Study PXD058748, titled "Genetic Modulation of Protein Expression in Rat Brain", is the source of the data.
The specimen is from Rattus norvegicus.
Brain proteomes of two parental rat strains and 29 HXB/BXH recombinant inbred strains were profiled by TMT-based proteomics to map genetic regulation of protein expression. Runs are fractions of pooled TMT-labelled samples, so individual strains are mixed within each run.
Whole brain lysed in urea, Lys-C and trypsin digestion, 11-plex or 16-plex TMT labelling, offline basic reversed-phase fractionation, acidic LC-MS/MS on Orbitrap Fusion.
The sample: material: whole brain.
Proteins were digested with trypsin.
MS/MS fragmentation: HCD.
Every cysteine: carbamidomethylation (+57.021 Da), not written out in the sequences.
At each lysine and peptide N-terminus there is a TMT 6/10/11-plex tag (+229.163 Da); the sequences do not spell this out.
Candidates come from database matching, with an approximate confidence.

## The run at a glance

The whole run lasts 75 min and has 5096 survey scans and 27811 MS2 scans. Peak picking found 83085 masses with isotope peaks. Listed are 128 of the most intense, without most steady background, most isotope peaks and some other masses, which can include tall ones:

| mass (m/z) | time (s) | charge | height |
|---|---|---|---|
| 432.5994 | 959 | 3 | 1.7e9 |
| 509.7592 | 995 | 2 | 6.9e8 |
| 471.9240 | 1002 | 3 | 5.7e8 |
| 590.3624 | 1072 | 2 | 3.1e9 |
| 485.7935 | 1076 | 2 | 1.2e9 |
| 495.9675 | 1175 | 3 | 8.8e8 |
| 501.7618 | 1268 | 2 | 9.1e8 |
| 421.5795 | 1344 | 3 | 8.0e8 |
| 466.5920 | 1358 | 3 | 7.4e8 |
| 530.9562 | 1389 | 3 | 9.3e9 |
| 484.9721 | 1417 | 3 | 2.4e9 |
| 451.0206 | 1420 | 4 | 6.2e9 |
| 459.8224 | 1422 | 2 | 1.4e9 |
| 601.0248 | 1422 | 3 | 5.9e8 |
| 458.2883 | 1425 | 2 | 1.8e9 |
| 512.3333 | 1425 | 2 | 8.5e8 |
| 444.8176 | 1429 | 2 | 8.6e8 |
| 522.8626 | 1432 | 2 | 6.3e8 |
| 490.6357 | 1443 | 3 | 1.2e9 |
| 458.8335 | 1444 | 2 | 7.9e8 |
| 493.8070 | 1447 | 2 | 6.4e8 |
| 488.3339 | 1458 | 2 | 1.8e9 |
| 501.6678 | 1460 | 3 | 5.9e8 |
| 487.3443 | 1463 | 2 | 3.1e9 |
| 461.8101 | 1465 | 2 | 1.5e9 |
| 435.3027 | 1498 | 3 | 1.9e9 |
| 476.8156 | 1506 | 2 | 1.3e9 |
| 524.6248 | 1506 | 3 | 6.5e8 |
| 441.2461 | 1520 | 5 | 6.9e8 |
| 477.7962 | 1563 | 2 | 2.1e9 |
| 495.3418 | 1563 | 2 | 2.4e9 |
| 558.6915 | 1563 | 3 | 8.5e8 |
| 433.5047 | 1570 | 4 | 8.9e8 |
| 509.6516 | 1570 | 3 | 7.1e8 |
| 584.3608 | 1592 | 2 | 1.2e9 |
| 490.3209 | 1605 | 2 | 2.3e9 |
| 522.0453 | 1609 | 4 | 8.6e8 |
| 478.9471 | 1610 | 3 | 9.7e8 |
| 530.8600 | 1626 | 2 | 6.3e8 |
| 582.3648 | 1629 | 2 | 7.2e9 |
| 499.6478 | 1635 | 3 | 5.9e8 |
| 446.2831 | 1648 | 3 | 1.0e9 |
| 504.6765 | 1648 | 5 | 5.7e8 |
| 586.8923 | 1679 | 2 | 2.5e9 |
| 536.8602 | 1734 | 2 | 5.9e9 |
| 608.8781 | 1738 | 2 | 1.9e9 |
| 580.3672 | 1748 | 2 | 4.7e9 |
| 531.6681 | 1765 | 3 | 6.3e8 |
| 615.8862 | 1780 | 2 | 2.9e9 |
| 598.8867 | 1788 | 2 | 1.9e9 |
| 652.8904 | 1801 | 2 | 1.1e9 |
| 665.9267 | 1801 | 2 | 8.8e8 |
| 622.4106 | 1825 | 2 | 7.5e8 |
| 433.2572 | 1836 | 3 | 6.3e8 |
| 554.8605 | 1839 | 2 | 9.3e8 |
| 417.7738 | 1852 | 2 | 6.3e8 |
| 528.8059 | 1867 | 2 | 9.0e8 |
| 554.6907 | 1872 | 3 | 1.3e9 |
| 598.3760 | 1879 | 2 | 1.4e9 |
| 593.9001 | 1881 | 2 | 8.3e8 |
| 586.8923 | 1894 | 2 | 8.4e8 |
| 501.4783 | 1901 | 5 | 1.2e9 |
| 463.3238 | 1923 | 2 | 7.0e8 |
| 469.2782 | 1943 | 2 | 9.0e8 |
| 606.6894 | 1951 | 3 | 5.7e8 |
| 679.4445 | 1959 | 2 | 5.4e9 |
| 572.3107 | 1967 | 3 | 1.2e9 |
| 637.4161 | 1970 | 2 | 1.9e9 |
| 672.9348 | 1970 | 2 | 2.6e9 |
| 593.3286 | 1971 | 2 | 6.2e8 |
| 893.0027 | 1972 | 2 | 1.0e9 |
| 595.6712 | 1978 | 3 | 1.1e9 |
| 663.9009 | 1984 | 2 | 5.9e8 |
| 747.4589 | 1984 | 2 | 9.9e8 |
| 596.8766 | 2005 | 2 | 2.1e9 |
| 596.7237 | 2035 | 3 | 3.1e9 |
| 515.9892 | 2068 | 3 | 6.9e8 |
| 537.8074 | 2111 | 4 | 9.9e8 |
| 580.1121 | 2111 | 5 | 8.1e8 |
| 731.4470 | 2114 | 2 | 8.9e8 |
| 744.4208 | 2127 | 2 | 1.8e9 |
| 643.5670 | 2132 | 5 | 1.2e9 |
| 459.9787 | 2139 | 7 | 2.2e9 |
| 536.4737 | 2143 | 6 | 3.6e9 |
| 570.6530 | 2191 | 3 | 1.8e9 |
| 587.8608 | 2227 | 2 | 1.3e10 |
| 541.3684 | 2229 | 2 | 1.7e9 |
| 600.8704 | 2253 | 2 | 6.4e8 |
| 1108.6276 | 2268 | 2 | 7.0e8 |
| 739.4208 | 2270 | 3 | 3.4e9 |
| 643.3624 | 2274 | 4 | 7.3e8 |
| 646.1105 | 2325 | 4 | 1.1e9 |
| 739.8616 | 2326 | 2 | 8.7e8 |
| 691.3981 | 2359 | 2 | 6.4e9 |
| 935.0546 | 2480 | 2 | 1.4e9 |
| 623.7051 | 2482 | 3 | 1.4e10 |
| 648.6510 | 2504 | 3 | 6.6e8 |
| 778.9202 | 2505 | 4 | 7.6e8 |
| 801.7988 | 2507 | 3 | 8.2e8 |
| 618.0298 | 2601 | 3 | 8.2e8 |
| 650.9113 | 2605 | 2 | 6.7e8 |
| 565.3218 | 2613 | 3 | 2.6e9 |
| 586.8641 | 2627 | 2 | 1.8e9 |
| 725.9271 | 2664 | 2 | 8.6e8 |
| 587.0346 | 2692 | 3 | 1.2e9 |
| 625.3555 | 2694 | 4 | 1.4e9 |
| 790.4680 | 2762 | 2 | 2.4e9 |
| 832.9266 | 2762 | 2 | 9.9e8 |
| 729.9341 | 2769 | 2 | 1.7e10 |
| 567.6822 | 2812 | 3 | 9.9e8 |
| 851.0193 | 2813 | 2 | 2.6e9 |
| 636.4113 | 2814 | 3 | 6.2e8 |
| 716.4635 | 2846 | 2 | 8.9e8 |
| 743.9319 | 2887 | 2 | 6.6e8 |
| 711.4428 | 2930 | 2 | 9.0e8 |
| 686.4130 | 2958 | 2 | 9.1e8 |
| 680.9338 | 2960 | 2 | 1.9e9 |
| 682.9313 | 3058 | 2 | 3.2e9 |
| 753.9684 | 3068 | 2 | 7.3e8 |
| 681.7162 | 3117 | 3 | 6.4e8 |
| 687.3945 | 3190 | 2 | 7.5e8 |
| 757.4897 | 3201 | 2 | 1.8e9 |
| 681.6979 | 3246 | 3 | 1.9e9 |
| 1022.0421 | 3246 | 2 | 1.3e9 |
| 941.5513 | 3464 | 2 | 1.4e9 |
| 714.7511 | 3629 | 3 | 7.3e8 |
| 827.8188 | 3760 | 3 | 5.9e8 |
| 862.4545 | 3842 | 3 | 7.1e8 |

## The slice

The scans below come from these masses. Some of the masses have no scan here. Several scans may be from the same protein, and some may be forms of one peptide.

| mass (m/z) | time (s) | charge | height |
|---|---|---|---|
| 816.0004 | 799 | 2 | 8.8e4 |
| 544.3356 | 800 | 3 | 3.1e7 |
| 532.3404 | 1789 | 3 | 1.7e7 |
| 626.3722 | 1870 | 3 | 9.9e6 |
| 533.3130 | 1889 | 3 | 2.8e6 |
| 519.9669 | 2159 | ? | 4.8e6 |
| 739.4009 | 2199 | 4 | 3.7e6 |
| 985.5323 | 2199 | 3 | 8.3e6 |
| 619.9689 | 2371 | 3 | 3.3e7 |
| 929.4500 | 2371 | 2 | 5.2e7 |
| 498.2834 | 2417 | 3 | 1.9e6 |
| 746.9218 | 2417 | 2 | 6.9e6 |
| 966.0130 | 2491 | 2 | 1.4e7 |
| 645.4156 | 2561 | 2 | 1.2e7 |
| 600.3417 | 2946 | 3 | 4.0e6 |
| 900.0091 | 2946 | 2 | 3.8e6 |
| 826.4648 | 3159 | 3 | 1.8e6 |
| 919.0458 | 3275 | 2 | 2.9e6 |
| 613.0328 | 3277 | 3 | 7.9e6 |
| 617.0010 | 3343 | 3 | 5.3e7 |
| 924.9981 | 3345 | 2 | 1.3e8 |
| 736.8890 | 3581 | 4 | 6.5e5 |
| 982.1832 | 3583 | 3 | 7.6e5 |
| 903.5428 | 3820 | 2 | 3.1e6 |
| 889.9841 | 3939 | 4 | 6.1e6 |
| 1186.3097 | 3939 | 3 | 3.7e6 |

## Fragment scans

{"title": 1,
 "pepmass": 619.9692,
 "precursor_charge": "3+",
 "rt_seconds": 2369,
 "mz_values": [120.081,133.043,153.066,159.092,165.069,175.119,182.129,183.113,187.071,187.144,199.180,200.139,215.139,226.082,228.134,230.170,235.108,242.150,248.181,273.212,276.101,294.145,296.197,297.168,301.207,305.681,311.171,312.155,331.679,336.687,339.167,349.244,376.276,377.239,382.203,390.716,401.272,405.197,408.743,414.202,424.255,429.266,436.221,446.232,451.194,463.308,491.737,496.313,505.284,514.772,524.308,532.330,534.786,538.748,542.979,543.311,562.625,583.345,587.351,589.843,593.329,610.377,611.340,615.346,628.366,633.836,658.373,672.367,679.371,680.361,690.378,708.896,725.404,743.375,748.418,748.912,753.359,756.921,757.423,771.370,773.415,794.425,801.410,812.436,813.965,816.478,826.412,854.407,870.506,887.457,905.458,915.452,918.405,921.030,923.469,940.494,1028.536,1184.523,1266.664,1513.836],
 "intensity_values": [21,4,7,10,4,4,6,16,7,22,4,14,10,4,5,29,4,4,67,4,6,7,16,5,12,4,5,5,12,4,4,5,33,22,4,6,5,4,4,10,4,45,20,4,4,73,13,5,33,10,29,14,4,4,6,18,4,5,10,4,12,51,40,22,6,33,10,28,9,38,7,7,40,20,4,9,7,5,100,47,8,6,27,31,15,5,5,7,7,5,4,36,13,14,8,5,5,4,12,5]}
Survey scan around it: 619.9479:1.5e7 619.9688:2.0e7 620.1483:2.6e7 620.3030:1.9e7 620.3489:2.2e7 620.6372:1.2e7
Interpretation: FFSCM[Oxidation]QSDFSK
Certainty: high
Other contenders: none
Protein: NAD-dependent protein deacetylase sirtuin-2 (Sirt2, Q5RJQ4)
Fragment assignments: [(120.081, "immonium F"), (133.043, "immonium C(cam)"), (230.170, "whole tag"), (349.244, "a1"), (376.276, "y1"), (377.239, "b1"), (463.308, "y2"), (496.313, "a2"), (524.308, "b2"), (583.345, "a3"), (593.329, "b3-H2O"), (610.377, "y3"), (611.340, "b3"), (725.404, "y4"), (743.375, "a4"), (753.359, "b4-H2O"), (771.370, "b4"), (794.425, "y5-H2O"), (812.436, "y5"), (854.407, "b5-CH4SO"), (918.405, "b5"), (923.469, "y6-NH3"), (940.494, "y6"), (1184.523, "b8-CH4SO")]

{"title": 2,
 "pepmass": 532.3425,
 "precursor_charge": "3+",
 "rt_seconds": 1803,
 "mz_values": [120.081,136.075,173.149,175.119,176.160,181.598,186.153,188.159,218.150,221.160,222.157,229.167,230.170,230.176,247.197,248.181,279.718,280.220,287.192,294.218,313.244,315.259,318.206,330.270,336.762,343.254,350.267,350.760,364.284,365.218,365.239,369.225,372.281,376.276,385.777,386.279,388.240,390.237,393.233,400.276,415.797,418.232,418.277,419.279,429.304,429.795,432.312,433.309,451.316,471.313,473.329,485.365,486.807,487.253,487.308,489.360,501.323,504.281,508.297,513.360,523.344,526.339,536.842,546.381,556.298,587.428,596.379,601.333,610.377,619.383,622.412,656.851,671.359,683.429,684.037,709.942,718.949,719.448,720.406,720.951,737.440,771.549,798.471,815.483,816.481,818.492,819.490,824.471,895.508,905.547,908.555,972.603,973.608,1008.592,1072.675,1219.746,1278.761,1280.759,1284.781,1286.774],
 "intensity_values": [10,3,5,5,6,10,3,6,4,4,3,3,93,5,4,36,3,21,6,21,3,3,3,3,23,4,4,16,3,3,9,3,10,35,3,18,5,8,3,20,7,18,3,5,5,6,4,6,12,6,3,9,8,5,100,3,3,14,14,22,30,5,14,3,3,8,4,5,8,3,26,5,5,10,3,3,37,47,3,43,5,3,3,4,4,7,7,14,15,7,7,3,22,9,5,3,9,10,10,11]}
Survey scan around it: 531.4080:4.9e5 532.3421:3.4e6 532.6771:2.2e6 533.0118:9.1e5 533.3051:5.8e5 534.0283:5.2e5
Interpretation: KIASDVFK
Certainty: high
Other contenders: none
Protein: Arachidonate--CoA ligase (Slc27a4, A6JTS4)
Fragment assignments: [(120.081, "immonium F"), (230.170, "whole tag"), (294.218, "b1++"), (350.760, "b2++"), (369.225, "y4++"), (376.276, "y1"), (386.279, "b3++"), (429.795, "b4++"), (487.308, "b5++"), (523.344, "y2"), (526.339, "parent-H2O+++"), (536.842, "b6++"), (587.428, "b1"), (610.377, "b7++"), (622.412, "y3"), (720.406, "y4-NH3"), (737.440, "y4"), (771.549, "b3"), (824.471, "y5"), (895.508, "y6"), (973.608, "b5"), (1008.592, "y7"), (1072.675, "b6"), (1219.746, "b7")]

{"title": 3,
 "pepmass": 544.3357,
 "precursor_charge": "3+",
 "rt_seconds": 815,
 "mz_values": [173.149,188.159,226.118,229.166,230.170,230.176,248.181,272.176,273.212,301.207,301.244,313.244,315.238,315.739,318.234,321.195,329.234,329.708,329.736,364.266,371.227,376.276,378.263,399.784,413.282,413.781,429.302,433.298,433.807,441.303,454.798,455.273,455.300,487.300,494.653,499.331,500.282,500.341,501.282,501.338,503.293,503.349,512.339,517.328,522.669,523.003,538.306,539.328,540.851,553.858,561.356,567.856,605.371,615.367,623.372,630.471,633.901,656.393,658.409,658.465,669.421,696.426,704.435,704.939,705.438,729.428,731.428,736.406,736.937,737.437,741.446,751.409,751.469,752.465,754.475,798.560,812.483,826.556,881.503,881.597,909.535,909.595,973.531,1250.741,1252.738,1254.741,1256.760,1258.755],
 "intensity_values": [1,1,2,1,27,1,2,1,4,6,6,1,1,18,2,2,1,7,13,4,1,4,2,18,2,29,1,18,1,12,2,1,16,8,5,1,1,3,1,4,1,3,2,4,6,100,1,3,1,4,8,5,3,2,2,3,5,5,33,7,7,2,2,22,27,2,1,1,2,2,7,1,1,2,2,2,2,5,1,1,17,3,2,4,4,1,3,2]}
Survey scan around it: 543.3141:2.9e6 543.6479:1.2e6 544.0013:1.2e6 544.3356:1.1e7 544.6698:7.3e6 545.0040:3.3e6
Interpretation: AKPAM[Oxidation]PQGK
Certainty: high
Other contenders: none
Protein: a variant or close relative of ATP-citrate synthase (Acly, P16638)
Fragment assignments: [(230.170, "whole tag"), (273.212, "a1"), (301.207, "b1"), (321.195, "y4-NH3++"), (329.708, "y4++"), (329.736, "b2++"), (376.276, "y1"), (378.263, "b3++"), (413.781, "b4++"), (433.298, "y2"), (487.300, "b5++"), (523.003, "parent-CH4SO+++"), (561.356, "y3"), (630.471, "a2"), (658.409, "y4"), (658.465, "b2"), (741.446, "y5-CH4SO"), (798.560, "a4"), (812.483, "y6-CH4SO"), (826.556, "b4"), (909.535, "y7-CH4SO"), (909.595, "b5-CH4SO"), (973.531, "y7")]

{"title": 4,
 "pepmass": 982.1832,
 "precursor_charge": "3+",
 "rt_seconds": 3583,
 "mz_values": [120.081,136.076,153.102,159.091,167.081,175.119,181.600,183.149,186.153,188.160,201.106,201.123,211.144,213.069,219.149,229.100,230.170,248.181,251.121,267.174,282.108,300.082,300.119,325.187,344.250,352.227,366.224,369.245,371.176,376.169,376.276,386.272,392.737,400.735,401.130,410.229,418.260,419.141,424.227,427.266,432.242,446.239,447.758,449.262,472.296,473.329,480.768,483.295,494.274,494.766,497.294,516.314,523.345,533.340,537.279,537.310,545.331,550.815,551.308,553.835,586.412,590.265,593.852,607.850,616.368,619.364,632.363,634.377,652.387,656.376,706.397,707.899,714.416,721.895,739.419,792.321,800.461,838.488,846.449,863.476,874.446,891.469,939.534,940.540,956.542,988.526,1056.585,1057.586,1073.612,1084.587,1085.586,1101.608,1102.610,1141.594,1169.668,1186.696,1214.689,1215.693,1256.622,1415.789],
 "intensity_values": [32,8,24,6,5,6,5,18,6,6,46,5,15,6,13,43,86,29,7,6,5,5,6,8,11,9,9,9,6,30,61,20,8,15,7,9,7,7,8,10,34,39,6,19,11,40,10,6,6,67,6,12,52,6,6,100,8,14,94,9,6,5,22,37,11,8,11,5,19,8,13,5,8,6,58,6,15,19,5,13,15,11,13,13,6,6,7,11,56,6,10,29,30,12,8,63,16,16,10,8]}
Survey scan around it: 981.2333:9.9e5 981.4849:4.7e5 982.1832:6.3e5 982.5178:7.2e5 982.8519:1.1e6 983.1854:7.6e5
Interpretation: RFPTCPLIPMFVDSDTVSEFK
Certainty: high
Other contenders: none
Protein: SEC14-like protein 1 (Sec14l1, A6HL08)
Fragment assignments: [(120.081, "immonium F"), (230.170, "whole tag"), (267.174, "b2++"), (366.224, "b4++"), (371.176, "int. CPL"), (376.169, "int. PMF"), (376.276, "y1"), (386.272, "b1"), (419.141, "int. DSDT"), (446.239, "b5++"), (494.766, "b6++"), (516.314, "b2-NH3"), (523.345, "y2"), (533.340, "b2"), (551.308, "b7++"), (590.265, "int. PMFVD"), (607.850, "b8++"), (634.377, "y3-H2O"), (652.387, "y3"), (656.376, "b9++"), (714.416, "b4-NH3"), (721.895, "b10++"), (739.419, "y4"), (838.488, "y5"), (863.476, "a5"), (874.446, "b5-NH3"), (891.469, "b5"), (939.534, "y6"), (940.540, "y6 iso1"), (988.526, "b6"), (1073.612, "a7"), (1084.587, "b7-NH3"), (1101.608, "b7"), (1102.610, "b7 iso1"), (1141.594, "y8"), (1186.696, "a8"), (1214.689, "b8"), (1215.693, "b8 iso1"), (1256.622, "y9")]

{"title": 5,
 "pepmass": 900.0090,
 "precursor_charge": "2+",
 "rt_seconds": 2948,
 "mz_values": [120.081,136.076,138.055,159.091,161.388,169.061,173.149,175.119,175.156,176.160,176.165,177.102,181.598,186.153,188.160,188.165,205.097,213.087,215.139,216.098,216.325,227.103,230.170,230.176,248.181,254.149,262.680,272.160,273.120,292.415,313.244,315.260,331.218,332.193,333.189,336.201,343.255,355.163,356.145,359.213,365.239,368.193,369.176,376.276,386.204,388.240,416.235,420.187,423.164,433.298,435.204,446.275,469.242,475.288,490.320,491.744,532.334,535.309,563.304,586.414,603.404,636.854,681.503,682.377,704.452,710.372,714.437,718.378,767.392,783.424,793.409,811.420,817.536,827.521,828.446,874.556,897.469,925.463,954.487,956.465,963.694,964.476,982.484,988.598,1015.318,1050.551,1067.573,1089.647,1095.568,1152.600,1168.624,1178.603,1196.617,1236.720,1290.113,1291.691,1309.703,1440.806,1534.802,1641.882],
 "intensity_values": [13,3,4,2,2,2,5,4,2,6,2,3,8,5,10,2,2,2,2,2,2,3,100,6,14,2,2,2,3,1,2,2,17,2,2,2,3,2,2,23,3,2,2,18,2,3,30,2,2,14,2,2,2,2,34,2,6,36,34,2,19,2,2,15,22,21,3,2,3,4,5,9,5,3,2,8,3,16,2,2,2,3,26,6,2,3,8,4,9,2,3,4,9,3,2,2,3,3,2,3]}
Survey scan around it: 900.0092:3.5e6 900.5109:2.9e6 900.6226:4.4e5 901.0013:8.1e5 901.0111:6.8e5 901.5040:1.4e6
Interpretation: EGFFTNGLTLGGK
Certainty: high
Other contenders: none
Protein: Profilin-2 (Pfn2, Q9EPC6)
Fragment assignments: [(120.081, "immonium F"), (177.102, "int. GF-CO"), (205.097, "int. GF"), (215.139, "int. LT"), (216.098, "int. TN"), (230.170, "whole tag"), (254.149, "int. GLT-H2O"), (272.160, "int. GLT"), (273.120, "int. TNG"), (331.218, "a1"), (359.213, "b1"), (376.276, "y1"), (386.204, "int. TNGL"), (388.240, "a2"), (416.235, "b2"), (420.187, "int. FTNG"), (433.298, "y2"), (490.320, "y3"), (535.309, "a3"), (563.304, "b3"), (603.404, "y4"), (682.377, "a4"), (704.452, "y5"), (710.372, "b4"), (783.424, "a5"), (793.409, "b5-H2O"), (811.420, "b5"), (817.536, "y6"), (874.556, "y7"), (897.469, "a6"), (925.463, "b6"), (954.487, "a7"), (964.476, "b7-H2O"), (982.484, "b7"), (988.598, "y8"), (1067.573, "a8"), (1089.647, "y9"), (1095.568, "b8"), (1168.624, "a9"), (1178.603, "b9-H2O"), (1196.617, "b9"), (1236.720, "y10"), (1291.691, "b10-H2O"), (1309.703, "b10"), (1440.806, "y12")]

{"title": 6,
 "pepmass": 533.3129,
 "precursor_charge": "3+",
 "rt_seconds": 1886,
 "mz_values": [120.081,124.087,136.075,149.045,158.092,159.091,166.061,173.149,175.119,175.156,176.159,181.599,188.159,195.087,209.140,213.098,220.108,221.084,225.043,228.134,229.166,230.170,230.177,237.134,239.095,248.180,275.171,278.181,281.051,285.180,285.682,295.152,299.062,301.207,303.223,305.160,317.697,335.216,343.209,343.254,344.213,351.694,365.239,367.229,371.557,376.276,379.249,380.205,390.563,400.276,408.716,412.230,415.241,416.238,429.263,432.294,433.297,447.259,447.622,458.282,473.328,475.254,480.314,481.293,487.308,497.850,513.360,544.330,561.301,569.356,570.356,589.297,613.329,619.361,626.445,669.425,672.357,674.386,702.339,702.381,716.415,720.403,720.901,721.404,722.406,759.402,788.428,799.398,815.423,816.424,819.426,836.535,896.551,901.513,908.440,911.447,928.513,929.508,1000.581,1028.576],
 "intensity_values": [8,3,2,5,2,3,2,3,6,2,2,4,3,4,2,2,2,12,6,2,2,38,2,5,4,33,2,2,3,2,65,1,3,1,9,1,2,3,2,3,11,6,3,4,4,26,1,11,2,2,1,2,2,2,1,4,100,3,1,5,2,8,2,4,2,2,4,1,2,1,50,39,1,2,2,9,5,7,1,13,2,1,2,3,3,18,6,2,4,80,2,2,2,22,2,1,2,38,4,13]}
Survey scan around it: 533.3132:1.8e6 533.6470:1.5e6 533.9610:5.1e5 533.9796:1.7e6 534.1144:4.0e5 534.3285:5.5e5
Interpretation: NMGGLGGLVHGK
Certainty: high
Other contenders: none
Protein: ubiquitinyl hydrolase 1 (Otud7a, A0ABK0LYK0)
Fragment assignments: [(195.087, "int. HG"), (209.140, "int. VH-CO"), (228.134, "int. GGL"), (230.170, "whole tag"), (237.134, "int. VH"), (285.682, "y3++"), (335.216, "y4++"), (344.213, "b1"), (376.276, "y1"), (433.297, "y2"), (447.259, "a2"), (475.254, "b2"), (561.301, "a4"), (570.356, "y3"), (589.297, "b4"), (669.425, "y4"), (674.386, "a5"), (702.381, "b5"), (759.402, "b6"), (788.428, "a7"), (799.398, "b7-NH3"), (816.424, "b7"), (896.551, "y7"), (901.513, "a8"), (929.508, "b8"), (1000.581, "a9"), (1028.576, "b9")]

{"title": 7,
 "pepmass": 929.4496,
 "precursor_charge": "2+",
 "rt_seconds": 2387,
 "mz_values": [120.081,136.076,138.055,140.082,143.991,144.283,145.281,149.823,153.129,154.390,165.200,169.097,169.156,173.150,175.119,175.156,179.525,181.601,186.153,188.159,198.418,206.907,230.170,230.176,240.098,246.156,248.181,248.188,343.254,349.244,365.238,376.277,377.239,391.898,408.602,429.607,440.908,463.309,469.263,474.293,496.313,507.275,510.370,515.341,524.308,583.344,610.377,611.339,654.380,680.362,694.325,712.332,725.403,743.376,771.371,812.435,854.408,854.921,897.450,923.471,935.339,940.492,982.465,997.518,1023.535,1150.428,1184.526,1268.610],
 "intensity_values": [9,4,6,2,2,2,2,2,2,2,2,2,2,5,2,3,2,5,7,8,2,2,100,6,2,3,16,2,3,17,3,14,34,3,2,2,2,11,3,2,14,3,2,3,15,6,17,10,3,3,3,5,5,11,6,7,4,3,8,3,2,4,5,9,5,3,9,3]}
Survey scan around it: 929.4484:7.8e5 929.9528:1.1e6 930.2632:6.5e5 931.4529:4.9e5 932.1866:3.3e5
The same neutral mass as scan 1, at another charge and at about the same time. Shared peaks include scan 1's b3, b4, y1, y2, y3, y4, y5 and y6.
Interpretation: FFSCM[Oxidation]QSDFSK
Certainty: high
Other contenders: none
Protein: NAD-dependent protein deacetylase sirtuin-2 (Sirt2, Q5RJQ4)
Fragment assignments: [(120.081, "immonium F"), (230.170, "whole tag"), (349.244, "a1"), (376.277, "y1"), (377.239, "b1"), (463.309, "y2"), (496.313, "a2"), (524.308, "b2"), (583.344, "a3"), (610.377, "y3"), (611.339, "b3"), (725.403, "y4"), (743.376, "a4"), (771.371, "b4"), (812.435, "y5"), (854.408, "b5-CH4SO"), (897.450, "parent-CH4SO++"), (923.471, "y6-NH3"), (940.492, "y6"), (982.465, "b6-CH4SO"), (1023.535, "y7-CH4SO"), (1184.526, "b8-CH4SO")]

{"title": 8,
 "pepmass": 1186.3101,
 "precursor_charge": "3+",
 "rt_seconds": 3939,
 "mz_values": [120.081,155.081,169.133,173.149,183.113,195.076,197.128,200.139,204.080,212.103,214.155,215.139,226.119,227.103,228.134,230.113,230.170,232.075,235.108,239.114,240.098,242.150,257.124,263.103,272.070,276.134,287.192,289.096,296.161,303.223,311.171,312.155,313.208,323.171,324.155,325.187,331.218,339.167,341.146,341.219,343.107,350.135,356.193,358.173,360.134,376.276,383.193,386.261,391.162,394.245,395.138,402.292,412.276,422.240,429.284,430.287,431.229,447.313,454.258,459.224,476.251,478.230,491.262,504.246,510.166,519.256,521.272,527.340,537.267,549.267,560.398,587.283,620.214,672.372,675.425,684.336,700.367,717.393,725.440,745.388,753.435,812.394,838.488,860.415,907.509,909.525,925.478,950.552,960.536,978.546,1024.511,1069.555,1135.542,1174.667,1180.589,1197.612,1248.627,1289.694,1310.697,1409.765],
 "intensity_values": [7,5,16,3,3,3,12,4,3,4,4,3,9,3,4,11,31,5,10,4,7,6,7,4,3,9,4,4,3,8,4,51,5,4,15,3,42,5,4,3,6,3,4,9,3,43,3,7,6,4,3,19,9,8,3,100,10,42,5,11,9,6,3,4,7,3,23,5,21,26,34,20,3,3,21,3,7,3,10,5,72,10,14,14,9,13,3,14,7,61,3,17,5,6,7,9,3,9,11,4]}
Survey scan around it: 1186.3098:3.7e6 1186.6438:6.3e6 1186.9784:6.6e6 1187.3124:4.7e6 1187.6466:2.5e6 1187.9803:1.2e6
Interpretation: TVPPEPGAPVDFQLLTQQVIQCAYDIAK
Certainty: high
Other contenders: none
Protein: ARF GTPase-activating protein GIT1 (Git1, Q9Z272)
Fragment assignments: [(120.081, "immonium F"), (155.081, "int. PG"), (169.133, "int. VP-CO"), (197.128, "int. VP"), (200.139, "int. QV-CO"), (204.080, "int. CA-CO"), (212.103, "int. TQ-H2O"), (214.155, "int. QL-CO"), (215.139, "int. LT"), (226.119, "int. PGA"), (227.103, "int. PE"), (228.134, "int. QV"), (230.113, "int. TQ"), (230.170, "whole tag"), (232.075, "int. CA"), (235.108, "int. AY"), (242.150, "int. QL"), (257.124, "int. QQ"), (263.103, "int. DF"), (276.134, "int. FQ"), (289.096, "int. QC"), (303.223, "a1"), (312.155, "int. PVD"), (323.171, "int. PGAP"), (324.155, "int. PPE"), (325.187, "int. GAPV"), (331.218, "b1"), (341.219, "int. QVI"), (350.135, "int. AYD"), (356.193, "int. QQV"), (358.173, "int. TQQ"), (360.134, "int. QCA"), (376.276, "y1"), (383.193, "int. APVD"), (391.162, "int. DFQ"), (395.138, "int. CAY"), (402.292, "a2"), (412.276, "b2-H2O"), (422.240, "int. PGAPV"), (430.287, "b2"), (447.313, "y2"), (459.224, "int. PVDF"), (478.230, "int. PPEPG"), (504.246, "int. DFQL"), (510.166, "int. CAYD"), (527.340, "b3"), (537.267, "int. PGAPVD"), (549.267, "int. PPEPGA"), (560.398, "y3"), (587.283, "int. PVDFQ"), (675.425, "y4"), (700.367, "int. PVDFQL"), (725.440, "a5"), (753.435, "b5"), (838.488, "y5"), (907.509, "b7"), (909.525, "y6"), (950.552, "a8"), (960.536, "b8-H2O"), (978.546, "b8"), (1069.555, "y7"), (1174.667, "b10"), (1180.589, "y8-NH3"), (1197.612, "y8"), (1289.694, "b11"), (1310.697, "y9"), (1409.765, "y10")]

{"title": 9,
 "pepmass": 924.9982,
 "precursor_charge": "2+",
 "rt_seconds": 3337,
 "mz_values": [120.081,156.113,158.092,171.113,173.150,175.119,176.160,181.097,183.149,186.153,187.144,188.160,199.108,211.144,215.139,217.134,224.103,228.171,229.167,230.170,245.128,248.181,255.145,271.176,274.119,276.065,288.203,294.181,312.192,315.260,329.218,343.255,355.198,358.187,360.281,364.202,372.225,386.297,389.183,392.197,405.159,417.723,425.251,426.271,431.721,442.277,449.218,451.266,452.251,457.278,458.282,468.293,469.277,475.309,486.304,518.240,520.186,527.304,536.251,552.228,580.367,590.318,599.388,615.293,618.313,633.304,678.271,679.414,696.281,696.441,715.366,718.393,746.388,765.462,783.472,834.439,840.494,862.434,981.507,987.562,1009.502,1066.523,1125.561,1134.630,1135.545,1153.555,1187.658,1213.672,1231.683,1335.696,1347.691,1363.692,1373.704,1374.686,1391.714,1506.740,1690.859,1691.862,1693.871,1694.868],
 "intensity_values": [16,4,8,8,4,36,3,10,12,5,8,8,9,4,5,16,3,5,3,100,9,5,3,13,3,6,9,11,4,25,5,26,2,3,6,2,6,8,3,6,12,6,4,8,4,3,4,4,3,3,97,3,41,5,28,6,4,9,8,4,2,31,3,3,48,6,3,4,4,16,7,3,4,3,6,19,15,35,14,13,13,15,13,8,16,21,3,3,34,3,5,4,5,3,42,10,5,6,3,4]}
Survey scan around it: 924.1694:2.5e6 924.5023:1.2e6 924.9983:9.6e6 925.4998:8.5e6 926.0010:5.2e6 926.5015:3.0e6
Interpretation: LDCPFFGSPIPTLR
Certainty: high
Other contenders: none
Protein: Neurofascin (Nfasc, P97685)
Fragment assignments: [(120.081, "immonium F"), (158.092, "y1-NH3"), (171.113, "int. PT-CO"), (175.119, "y1"), (181.097, "int. PT-H2O"), (183.149, "int. PI-CO"), (187.144, "int. TL-CO"), (199.108, "int. PT"), (211.144, "int. PI"), (215.139, "int. TL"), (217.134, "int. PF-CO"), (230.170, "whole tag"), (245.128, "int. PF"), (271.176, "y2-NH3"), (276.065, "int. DC"), (288.203, "y2"), (294.181, "int. IPT-H2O"), (312.192, "int. IPT"), (315.260, "a1"), (343.255, "b1"), (355.198, "int. GSPI"), (372.225, "y3-NH3"), (389.183, "int. FGSP"), (392.197, "int. PFF"), (405.159, "int. CPF"), (449.218, "int. PFFG"), (458.282, "b2"), (468.293, "y4-H2O"), (469.277, "y4-NH3"), (486.304, "y4"), (520.186, "int. DCPF"), (536.251, "int. PFFGS"), (552.228, "int. CPFF"), (590.318, "a3"), (599.388, "y5"), (618.313, "b3"), (633.304, "int. PFFGSP"), (679.414, "y6-NH3"), (696.441, "y6"), (715.366, "b4"), (765.462, "y7-H2O"), (783.472, "y7"), (834.439, "a5"), (840.494, "y8"), (862.434, "b5"), (981.507, "a6"), (987.562, "y9"), (1009.502, "b6"), (1066.523, "b7"), (1125.561, "a8"), (1134.630, "y10"), (1135.545, "b8-H2O"), (1153.555, "b8"), (1213.672, "y11-H2O"), (1231.683, "y11"), (1335.696, "a10"), (1363.692, "b10"), (1373.704, "y12-H2O"), (1374.686, "y12-NH3"), (1391.714, "y12"), (1506.740, "y13")]

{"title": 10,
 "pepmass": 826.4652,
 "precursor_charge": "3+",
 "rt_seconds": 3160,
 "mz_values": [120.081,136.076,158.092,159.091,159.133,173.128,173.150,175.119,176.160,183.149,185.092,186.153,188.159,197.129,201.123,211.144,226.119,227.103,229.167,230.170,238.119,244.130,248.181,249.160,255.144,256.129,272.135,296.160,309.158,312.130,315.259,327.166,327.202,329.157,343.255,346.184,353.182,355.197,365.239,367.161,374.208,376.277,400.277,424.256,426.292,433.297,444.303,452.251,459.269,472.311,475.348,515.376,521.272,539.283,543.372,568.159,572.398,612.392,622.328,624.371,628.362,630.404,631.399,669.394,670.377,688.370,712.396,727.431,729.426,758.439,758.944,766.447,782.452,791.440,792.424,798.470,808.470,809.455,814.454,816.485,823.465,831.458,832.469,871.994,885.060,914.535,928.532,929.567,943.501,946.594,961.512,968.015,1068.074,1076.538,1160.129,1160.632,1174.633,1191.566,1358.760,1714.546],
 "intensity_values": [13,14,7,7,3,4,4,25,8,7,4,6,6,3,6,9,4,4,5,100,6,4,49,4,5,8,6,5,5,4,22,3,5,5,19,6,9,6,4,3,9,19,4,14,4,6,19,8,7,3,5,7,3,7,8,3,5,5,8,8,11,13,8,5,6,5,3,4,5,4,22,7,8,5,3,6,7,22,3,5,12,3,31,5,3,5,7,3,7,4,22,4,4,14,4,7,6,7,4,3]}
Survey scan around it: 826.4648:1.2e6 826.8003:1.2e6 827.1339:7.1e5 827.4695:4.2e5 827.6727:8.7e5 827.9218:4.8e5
Interpretation: LTVSWLKDDEPLYIGNR
Certainty: high
Other contenders: none
Protein: Neurofascin (Nfasc, P97685)
Fragment assignments: [(136.076, "immonium Y"), (158.092, "y1-NH3"), (159.091, "immonium W"), (175.119, "y1"), (230.170, "whole tag"), (272.135, "y2-NH3"), (315.259, "a1"), (329.157, "y3-NH3"), (343.255, "b1"), (346.184, "y3"), (374.208, "int. PLY"), (426.292, "b2-H2O"), (444.303, "b2"), (459.269, "y4"), (515.376, "a3"), (543.372, "b3"), (612.392, "b4-H2O"), (622.328, "y5"), (630.404, "b4"), (758.944, "b9++"), (798.470, "b5-H2O"), (814.454, "b10-H2O++"), (816.485, "b5"), (823.465, "b10++"), (831.458, "y12++"), (832.469, "y7"), (871.994, "b11++"), (928.532, "b12++"), (929.567, "b6"), (943.501, "y8-H2O"), (961.512, "y8"), (968.015, "y14++"), (1068.074, "y16++"), (1076.538, "y9"), (1191.566, "y10")]

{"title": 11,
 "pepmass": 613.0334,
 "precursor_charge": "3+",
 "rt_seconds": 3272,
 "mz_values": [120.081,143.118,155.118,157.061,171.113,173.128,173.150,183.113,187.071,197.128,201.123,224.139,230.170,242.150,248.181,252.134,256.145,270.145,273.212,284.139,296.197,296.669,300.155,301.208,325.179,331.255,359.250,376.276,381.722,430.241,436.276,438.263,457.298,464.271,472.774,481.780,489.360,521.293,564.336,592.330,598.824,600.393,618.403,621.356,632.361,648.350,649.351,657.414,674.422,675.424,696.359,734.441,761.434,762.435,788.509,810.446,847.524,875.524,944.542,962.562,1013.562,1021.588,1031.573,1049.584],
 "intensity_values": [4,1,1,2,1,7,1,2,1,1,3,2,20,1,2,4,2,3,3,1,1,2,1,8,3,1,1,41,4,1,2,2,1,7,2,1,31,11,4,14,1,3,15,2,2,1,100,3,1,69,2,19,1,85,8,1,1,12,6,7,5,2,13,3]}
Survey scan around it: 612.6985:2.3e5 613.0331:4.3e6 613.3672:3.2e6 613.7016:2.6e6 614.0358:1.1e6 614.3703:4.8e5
Interpretation: AYGAGLLSSIGELK
Certainty: high
Other contenders: none
Protein: Tryptophan 5-hydroxylase 2 (Tph2, Q8CGU9)
Fragment assignments: [(143.118, "int. GL-CO"), (171.113, "int. GL"), (173.128, "int. LS-CO"), (183.113, "int. LS-H2O"), (187.071, "int. GE"), (201.123, "int. LS"), (230.170, "whole tag"), (242.150, "int. AGL"), (273.212, "a1"), (300.155, "int. IGE"), (301.208, "b1"), (359.250, "y1-NH3"), (376.276, "y1"), (436.276, "a2"), (464.271, "b2"), (489.360, "y2"), (521.293, "b3"), (564.336, "a4"), (592.330, "b4"), (600.393, "y3-H2O"), (618.403, "y3"), (621.356, "a5"), (649.351, "b5"), (657.414, "y4-H2O"), (675.424, "y4"), (734.441, "a6"), (762.435, "b6"), (788.509, "y5"), (847.524, "a7"), (875.524, "b7"), (944.542, "b8-H2O"), (1021.588, "a9"), (1031.573, "b9-H2O"), (1049.584, "b9")]

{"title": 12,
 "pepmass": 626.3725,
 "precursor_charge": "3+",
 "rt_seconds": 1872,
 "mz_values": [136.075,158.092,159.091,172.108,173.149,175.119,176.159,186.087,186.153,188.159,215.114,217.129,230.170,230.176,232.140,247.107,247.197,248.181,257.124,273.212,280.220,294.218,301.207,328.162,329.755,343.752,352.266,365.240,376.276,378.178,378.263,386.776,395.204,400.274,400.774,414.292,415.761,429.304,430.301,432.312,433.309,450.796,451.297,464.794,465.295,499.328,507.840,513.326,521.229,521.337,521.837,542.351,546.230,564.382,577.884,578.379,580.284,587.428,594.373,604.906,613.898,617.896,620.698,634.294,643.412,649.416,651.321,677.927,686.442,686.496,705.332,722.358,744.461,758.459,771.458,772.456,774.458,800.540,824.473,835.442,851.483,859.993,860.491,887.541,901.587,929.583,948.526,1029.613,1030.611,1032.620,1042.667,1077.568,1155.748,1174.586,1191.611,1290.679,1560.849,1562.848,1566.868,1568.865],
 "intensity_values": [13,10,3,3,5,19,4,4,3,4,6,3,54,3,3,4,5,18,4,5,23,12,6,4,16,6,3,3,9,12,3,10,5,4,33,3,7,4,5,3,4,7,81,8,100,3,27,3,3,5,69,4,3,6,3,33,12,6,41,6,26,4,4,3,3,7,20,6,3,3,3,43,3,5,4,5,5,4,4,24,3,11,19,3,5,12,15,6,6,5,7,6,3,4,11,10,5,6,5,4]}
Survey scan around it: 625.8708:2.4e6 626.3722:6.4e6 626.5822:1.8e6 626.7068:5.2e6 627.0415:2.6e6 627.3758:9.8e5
Interpretation: KVNELIAAGQYGR
Certainty: high
Other contenders: none
Protein: Large ribosomal subunit protein bL21m (Mrpl21, A0A8I5ZYV7)
Fragment assignments: [(136.075, "immonium Y"), (158.092, "y1-NH3"), (175.119, "y1"), (186.087, "int. GQ"), (215.114, "y2-NH3"), (230.170, "whole tag"), (232.140, "y2"), (257.124, "int. AGQ"), (294.218, "b1++"), (328.162, "int. AAGQ"), (343.752, "b2++"), (378.178, "y3-NH3"), (395.204, "y3"), (400.774, "b3++"), (465.295, "b4++"), (513.326, "b5-NH3++"), (521.837, "b5++"), (578.379, "b6++"), (580.284, "y5"), (587.428, "b1"), (613.898, "b7++"), (620.698, "parent-NH3+++"), (634.294, "y6-NH3"), (649.416, "b8++"), (651.321, "y6"), (677.927, "b9++"), (686.496, "b2"), (705.332, "y7-NH3"), (722.358, "y7"), (800.540, "b3"), (835.442, "y8"), (901.587, "a4"), (929.583, "b4"), (948.526, "y9"), (1042.667, "b5"), (1077.568, "y10"), (1155.748, "b6"), (1174.586, "y11-NH3"), (1191.611, "y11"), (1290.679, "y12")]

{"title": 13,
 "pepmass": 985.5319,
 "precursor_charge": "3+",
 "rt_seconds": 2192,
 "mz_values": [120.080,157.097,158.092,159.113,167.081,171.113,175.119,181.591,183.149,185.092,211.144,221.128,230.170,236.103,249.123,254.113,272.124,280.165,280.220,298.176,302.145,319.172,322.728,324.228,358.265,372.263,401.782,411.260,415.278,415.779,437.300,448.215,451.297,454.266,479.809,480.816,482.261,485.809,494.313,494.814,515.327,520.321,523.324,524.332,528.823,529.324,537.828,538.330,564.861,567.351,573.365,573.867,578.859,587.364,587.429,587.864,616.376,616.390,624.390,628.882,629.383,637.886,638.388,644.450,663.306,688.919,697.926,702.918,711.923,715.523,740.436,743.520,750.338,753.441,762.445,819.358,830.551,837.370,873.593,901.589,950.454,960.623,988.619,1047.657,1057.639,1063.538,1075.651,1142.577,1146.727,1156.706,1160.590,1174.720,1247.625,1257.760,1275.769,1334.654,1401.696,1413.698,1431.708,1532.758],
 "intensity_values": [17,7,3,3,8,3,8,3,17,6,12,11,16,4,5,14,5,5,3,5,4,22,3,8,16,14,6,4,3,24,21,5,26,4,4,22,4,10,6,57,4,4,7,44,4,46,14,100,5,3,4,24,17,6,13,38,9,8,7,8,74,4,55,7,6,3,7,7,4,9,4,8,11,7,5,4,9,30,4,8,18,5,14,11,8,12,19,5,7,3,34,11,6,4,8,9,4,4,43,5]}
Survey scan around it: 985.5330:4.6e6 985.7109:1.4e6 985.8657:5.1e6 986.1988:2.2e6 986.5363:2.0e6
Interpretation: KGVSASSVTFTPSSPLLSSSQEGSR
Certainty: high
Other contenders: none
Protein: ARF GTPase-activating protein GIT1 (Git1, Q9Z272)
Fragment assignments: [(120.080, "immonium F"), (157.097, "int. GV"), (158.092, "y1-NH3"), (167.081, "int. PS-H2O"), (175.119, "y1"), (183.149, "int. PL-CO"), (185.092, "int. PS"), (211.144, "int. PL"), (221.128, "int. TF-CO"), (230.170, "whole tag"), (249.123, "int. TF"), (254.113, "int. PSS-H2O"), (272.124, "int. PSS"), (280.165, "int. SPL-H2O"), (298.176, "int. SPL"), (302.145, "y3-NH3"), (319.172, "y3"), (322.728, "b2++"), (324.228, "int. PLL"), (372.263, "b3++"), (411.260, "int. SPLL"), (415.779, "b4++"), (448.215, "y4"), (451.297, "b5++"), (482.261, "int. PSSPL"), (485.809, "b6-H2O++"), (494.814, "b6++"), (529.324, "b7-H2O++"), (538.330, "b7++"), (578.859, "b8-H2O++"), (587.429, "b1"), (587.864, "b8++"), (629.383, "b9-H2O++"), (638.388, "b9++"), (644.450, "b2"), (663.306, "y6"), (702.918, "b10-H2O++"), (711.923, "b10++"), (715.523, "a3"), (743.520, "b3"), (750.338, "y7"), (753.441, "b11-H2O++"), (762.445, "b11++"), (819.358, "y8-H2O"), (830.551, "b4"), (837.370, "y8"), (873.593, "a5"), (901.589, "b5"), (950.454, "y9"), (960.623, "a6"), (988.619, "b6"), (1047.657, "a7"), (1057.639, "b7-H2O"), (1063.538, "y10"), (1075.651, "b7"), (1142.577, "y11-H2O"), (1146.727, "a8"), (1156.706, "b8-H2O"), (1160.590, "y11"), (1174.720, "b8"), (1247.625, "y12"), (1257.760, "b9-H2O"), (1275.769, "b9"), (1334.654, "y13"), (1413.698, "y14-H2O"), (1431.708, "y14"), (1532.758, "y15")]

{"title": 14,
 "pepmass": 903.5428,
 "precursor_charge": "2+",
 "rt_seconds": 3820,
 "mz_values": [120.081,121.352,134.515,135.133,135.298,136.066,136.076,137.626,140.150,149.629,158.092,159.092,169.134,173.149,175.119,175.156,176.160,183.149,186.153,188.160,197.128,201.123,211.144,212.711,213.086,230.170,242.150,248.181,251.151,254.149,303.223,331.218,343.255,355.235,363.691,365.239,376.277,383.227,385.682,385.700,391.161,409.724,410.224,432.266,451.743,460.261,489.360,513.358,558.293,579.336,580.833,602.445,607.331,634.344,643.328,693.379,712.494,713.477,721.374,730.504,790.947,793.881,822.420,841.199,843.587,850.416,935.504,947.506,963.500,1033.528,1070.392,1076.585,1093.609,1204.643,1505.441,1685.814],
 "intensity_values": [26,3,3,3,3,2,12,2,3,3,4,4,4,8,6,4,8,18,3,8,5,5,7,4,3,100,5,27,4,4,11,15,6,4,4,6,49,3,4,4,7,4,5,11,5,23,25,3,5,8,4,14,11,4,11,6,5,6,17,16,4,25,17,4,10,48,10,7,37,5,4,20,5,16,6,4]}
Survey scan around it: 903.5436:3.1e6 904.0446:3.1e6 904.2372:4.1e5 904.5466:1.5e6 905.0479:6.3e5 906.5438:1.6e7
Interpretation: TEFNELIQLLK
Certainty: high
Other contenders: none
Protein: Tryptophan 5-hydroxylase 2 (Tph2, Q8CGU9)
Fragment assignments: [(120.081, "immonium F"), (230.170, "whole tag"), (242.150, "int. IQ"), (303.223, "a1"), (331.218, "b1"), (355.235, "int. LIQ"), (376.277, "y1"), (391.161, "int. EFN"), (432.266, "a2"), (460.261, "b2"), (489.360, "y2"), (579.336, "a3"), (602.445, "y3"), (607.331, "b3"), (693.379, "a4"), (712.494, "y4-H2O"), (713.477, "y4-NH3"), (721.374, "b4"), (730.504, "y4"), (822.420, "a5"), (843.587, "y5"), (850.416, "b5"), (935.504, "a6"), (963.500, "b6"), (1076.585, "b7"), (1204.643, "b8")]

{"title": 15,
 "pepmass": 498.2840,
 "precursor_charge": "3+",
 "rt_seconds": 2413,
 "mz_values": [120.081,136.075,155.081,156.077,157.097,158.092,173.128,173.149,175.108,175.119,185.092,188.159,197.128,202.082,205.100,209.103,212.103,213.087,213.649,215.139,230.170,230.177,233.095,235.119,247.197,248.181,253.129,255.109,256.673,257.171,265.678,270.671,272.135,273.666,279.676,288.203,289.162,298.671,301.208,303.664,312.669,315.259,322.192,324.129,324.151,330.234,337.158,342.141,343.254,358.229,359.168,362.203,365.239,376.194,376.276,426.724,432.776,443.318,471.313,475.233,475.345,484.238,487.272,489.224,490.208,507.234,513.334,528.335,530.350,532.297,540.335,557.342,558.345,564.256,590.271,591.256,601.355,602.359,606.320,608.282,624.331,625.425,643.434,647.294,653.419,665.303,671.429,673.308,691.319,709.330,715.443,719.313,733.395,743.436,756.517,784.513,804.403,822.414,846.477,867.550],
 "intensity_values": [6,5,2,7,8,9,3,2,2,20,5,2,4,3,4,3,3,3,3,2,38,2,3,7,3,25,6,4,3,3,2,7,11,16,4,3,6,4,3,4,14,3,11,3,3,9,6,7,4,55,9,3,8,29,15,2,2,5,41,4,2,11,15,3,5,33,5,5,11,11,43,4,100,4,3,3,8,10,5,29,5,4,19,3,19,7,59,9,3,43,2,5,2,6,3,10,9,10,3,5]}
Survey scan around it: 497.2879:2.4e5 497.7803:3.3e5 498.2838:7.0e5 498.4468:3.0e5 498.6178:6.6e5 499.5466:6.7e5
Interpretation: QLSLLTTMSNR
Certainty: high
Other contenders: none
Protein: Vitamin D-binding protein (Gc, A0A8I5ZW66)
Fragment assignments: [(158.092, "y1-NH3"), (175.119, "y1"), (197.128, "int. LT-H2O"), (202.082, "int. SN"), (205.100, "int. TM-CO"), (215.139, "int. LT"), (230.170, "whole tag"), (233.095, "int. TM"), (272.135, "y2-NH3"), (289.162, "y2"), (330.234, "a1"), (358.229, "b1"), (359.168, "y3-NH3"), (376.194, "y3"), (443.318, "a2"), (471.313, "b2"), (489.224, "y4-H2O"), (490.208, "y4-NH3"), (507.234, "y4"), (530.350, "a3"), (540.335, "b3-H2O"), (558.345, "b3"), (590.271, "y5-H2O"), (591.256, "y5-NH3"), (608.282, "y5"), (643.434, "a4"), (653.419, "b4-H2O"), (671.429, "b4"), (691.319, "y6-H2O"), (709.330, "y6"), (756.517, "a5"), (784.513, "b5"), (804.403, "y7-H2O"), (822.414, "y7"), (867.550, "b6-H2O")]

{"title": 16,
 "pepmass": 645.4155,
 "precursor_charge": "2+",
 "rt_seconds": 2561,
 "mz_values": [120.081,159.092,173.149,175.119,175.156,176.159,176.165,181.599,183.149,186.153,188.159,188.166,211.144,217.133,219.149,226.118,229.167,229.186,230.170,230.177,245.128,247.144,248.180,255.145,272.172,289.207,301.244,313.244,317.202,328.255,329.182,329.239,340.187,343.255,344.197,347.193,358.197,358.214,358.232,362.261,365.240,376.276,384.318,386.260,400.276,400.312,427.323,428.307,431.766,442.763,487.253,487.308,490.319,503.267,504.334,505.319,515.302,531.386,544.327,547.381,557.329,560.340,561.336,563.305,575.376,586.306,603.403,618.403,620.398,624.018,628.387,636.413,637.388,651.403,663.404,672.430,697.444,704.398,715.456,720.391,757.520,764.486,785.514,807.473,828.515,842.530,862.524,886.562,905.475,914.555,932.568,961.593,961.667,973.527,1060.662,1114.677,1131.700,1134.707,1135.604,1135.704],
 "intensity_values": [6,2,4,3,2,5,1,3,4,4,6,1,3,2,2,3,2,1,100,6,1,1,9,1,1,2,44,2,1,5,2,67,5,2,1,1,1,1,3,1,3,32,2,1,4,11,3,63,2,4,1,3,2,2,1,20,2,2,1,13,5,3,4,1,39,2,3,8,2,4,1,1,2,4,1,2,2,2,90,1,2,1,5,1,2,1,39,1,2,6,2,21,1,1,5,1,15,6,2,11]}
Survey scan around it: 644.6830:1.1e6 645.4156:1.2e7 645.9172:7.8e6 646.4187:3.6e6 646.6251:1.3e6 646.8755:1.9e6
Interpretation: VVFPLEK
Certainty: high
Other contenders: none
Protein: H/ACA ribonucleoprotein complex subunit DKC1 (Dkc1, P40615)
Fragment assignments: [(120.081, "immonium F"), (183.149, "int. PL-CO"), (211.144, "int. PL"), (217.133, "int. FP-CO"), (219.149, "int. VF-CO"), (230.170, "whole tag"), (245.128, "int. FP"), (247.144, "int. VF"), (301.244, "a1"), (329.239, "b1"), (340.187, "int. PLE"), (344.197, "int. VFP"), (358.214, "int. FPL"), (358.232, "y4++"), (376.276, "y1"), (400.312, "a2"), (428.307, "b2"), (431.766, "y5++"), (487.253, "int. FPLE"), (487.308, "y2-H2O"), (505.319, "y2"), (547.381, "a3"), (575.376, "b3"), (618.403, "y3"), (636.413, "parent-H2O++"), (672.430, "b4"), (697.444, "y4-H2O"), (715.456, "y4"), (757.520, "a5"), (785.514, "b5"), (862.524, "y5"), (886.562, "a6"), (914.555, "b6"), (961.593, "y6")]

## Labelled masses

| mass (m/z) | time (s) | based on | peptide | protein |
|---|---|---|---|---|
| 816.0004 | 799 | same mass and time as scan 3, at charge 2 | AKPAM[Oxidation]PQGK | a variant or close relative of Acly |
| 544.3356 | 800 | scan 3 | AKPAM[Oxidation]PQGK | a variant or close relative of Acly |
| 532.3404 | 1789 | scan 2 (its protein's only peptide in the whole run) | KIASDVFK | Slc27a4 (rests on one peptide) |
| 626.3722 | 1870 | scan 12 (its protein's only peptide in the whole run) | KVNELIAAGQYGR | Mrpl21 (rests on one peptide) |
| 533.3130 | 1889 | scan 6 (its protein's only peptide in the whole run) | NMGGLGGLVHGK | Otud7a (rests on one peptide) |
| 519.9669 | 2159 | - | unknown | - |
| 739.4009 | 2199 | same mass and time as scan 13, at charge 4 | KGVSASSVTFTPSSPLLSSSQEGSR | Git1 |
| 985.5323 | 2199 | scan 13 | KGVSASSVTFTPSSPLLSSSQEGSR | Git1 |
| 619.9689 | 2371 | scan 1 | FFSCM[Oxidation]QSDFSK | Sirt2 |
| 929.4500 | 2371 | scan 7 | FFSCM[Oxidation]QSDFSK | Sirt2 |
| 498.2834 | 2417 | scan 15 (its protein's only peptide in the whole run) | QLSLLTTMSNR | Vitamin D-binding protein (A0A8I5ZW66) (rests on one peptide) |
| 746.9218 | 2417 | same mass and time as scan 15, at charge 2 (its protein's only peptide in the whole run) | QLSLLTTMSNR | Vitamin D-binding protein (A0A8I5ZW66) (rests on one peptide) |
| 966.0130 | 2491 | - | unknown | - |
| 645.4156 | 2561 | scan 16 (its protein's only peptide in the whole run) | VVFPLEK | Dkc1 (rests on one peptide) |
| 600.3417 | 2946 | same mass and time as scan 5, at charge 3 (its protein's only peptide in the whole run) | EGFFTNGLTLGGK | Pfn2 (rests on one peptide) |
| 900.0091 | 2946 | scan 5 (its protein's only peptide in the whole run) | EGFFTNGLTLGGK | Pfn2 (rests on one peptide) |
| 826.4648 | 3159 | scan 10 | LTVSWLKDDEPLYIGNR | Nfasc |
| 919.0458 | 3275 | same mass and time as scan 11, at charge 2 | AYGAGLLSSIGELK | Tph2 |
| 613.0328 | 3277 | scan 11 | AYGAGLLSSIGELK | Tph2 |
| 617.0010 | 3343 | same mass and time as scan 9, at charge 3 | LDCPFFGSPIPTLR | Nfasc |
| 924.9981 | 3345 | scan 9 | LDCPFFGSPIPTLR | Nfasc |
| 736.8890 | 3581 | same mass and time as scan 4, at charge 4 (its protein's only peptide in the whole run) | RFPTCPLIPMFVDSDTVSEFK | Sec14l1 (rests on one peptide) |
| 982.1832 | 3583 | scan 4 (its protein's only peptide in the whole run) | RFPTCPLIPMFVDSDTVSEFK | Sec14l1 (rests on one peptide) |
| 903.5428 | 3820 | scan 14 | TEFNELIQLLK | Tph2 |
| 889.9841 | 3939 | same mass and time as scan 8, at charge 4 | TVPPEPGAPVDFQLLTQQVIQCAYDIAK | Git1 |
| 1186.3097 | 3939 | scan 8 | TVPPEPGAPVDFQLLTQQVIQCAYDIAK | Git1 |

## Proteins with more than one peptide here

- Scans 8 and 13: 2 peptides of ARF GTPase-activating protein GIT1 (Git1, Q9Z272). These scans cover residues 567-591 and 728-755 of its 770 residues.
- Scans 9 and 10: 2 peptides of Neurofascin (Nfasc, P97685). These scans cover residues 450-463 and 553-569 of its 1240 residues.
- Scans 11 and 14: 2 peptides of Tryptophan 5-hydroxylase 2 (Tph2, Q8CGU9). These scans cover residues 112-122 and 370-383 of its 485 residues.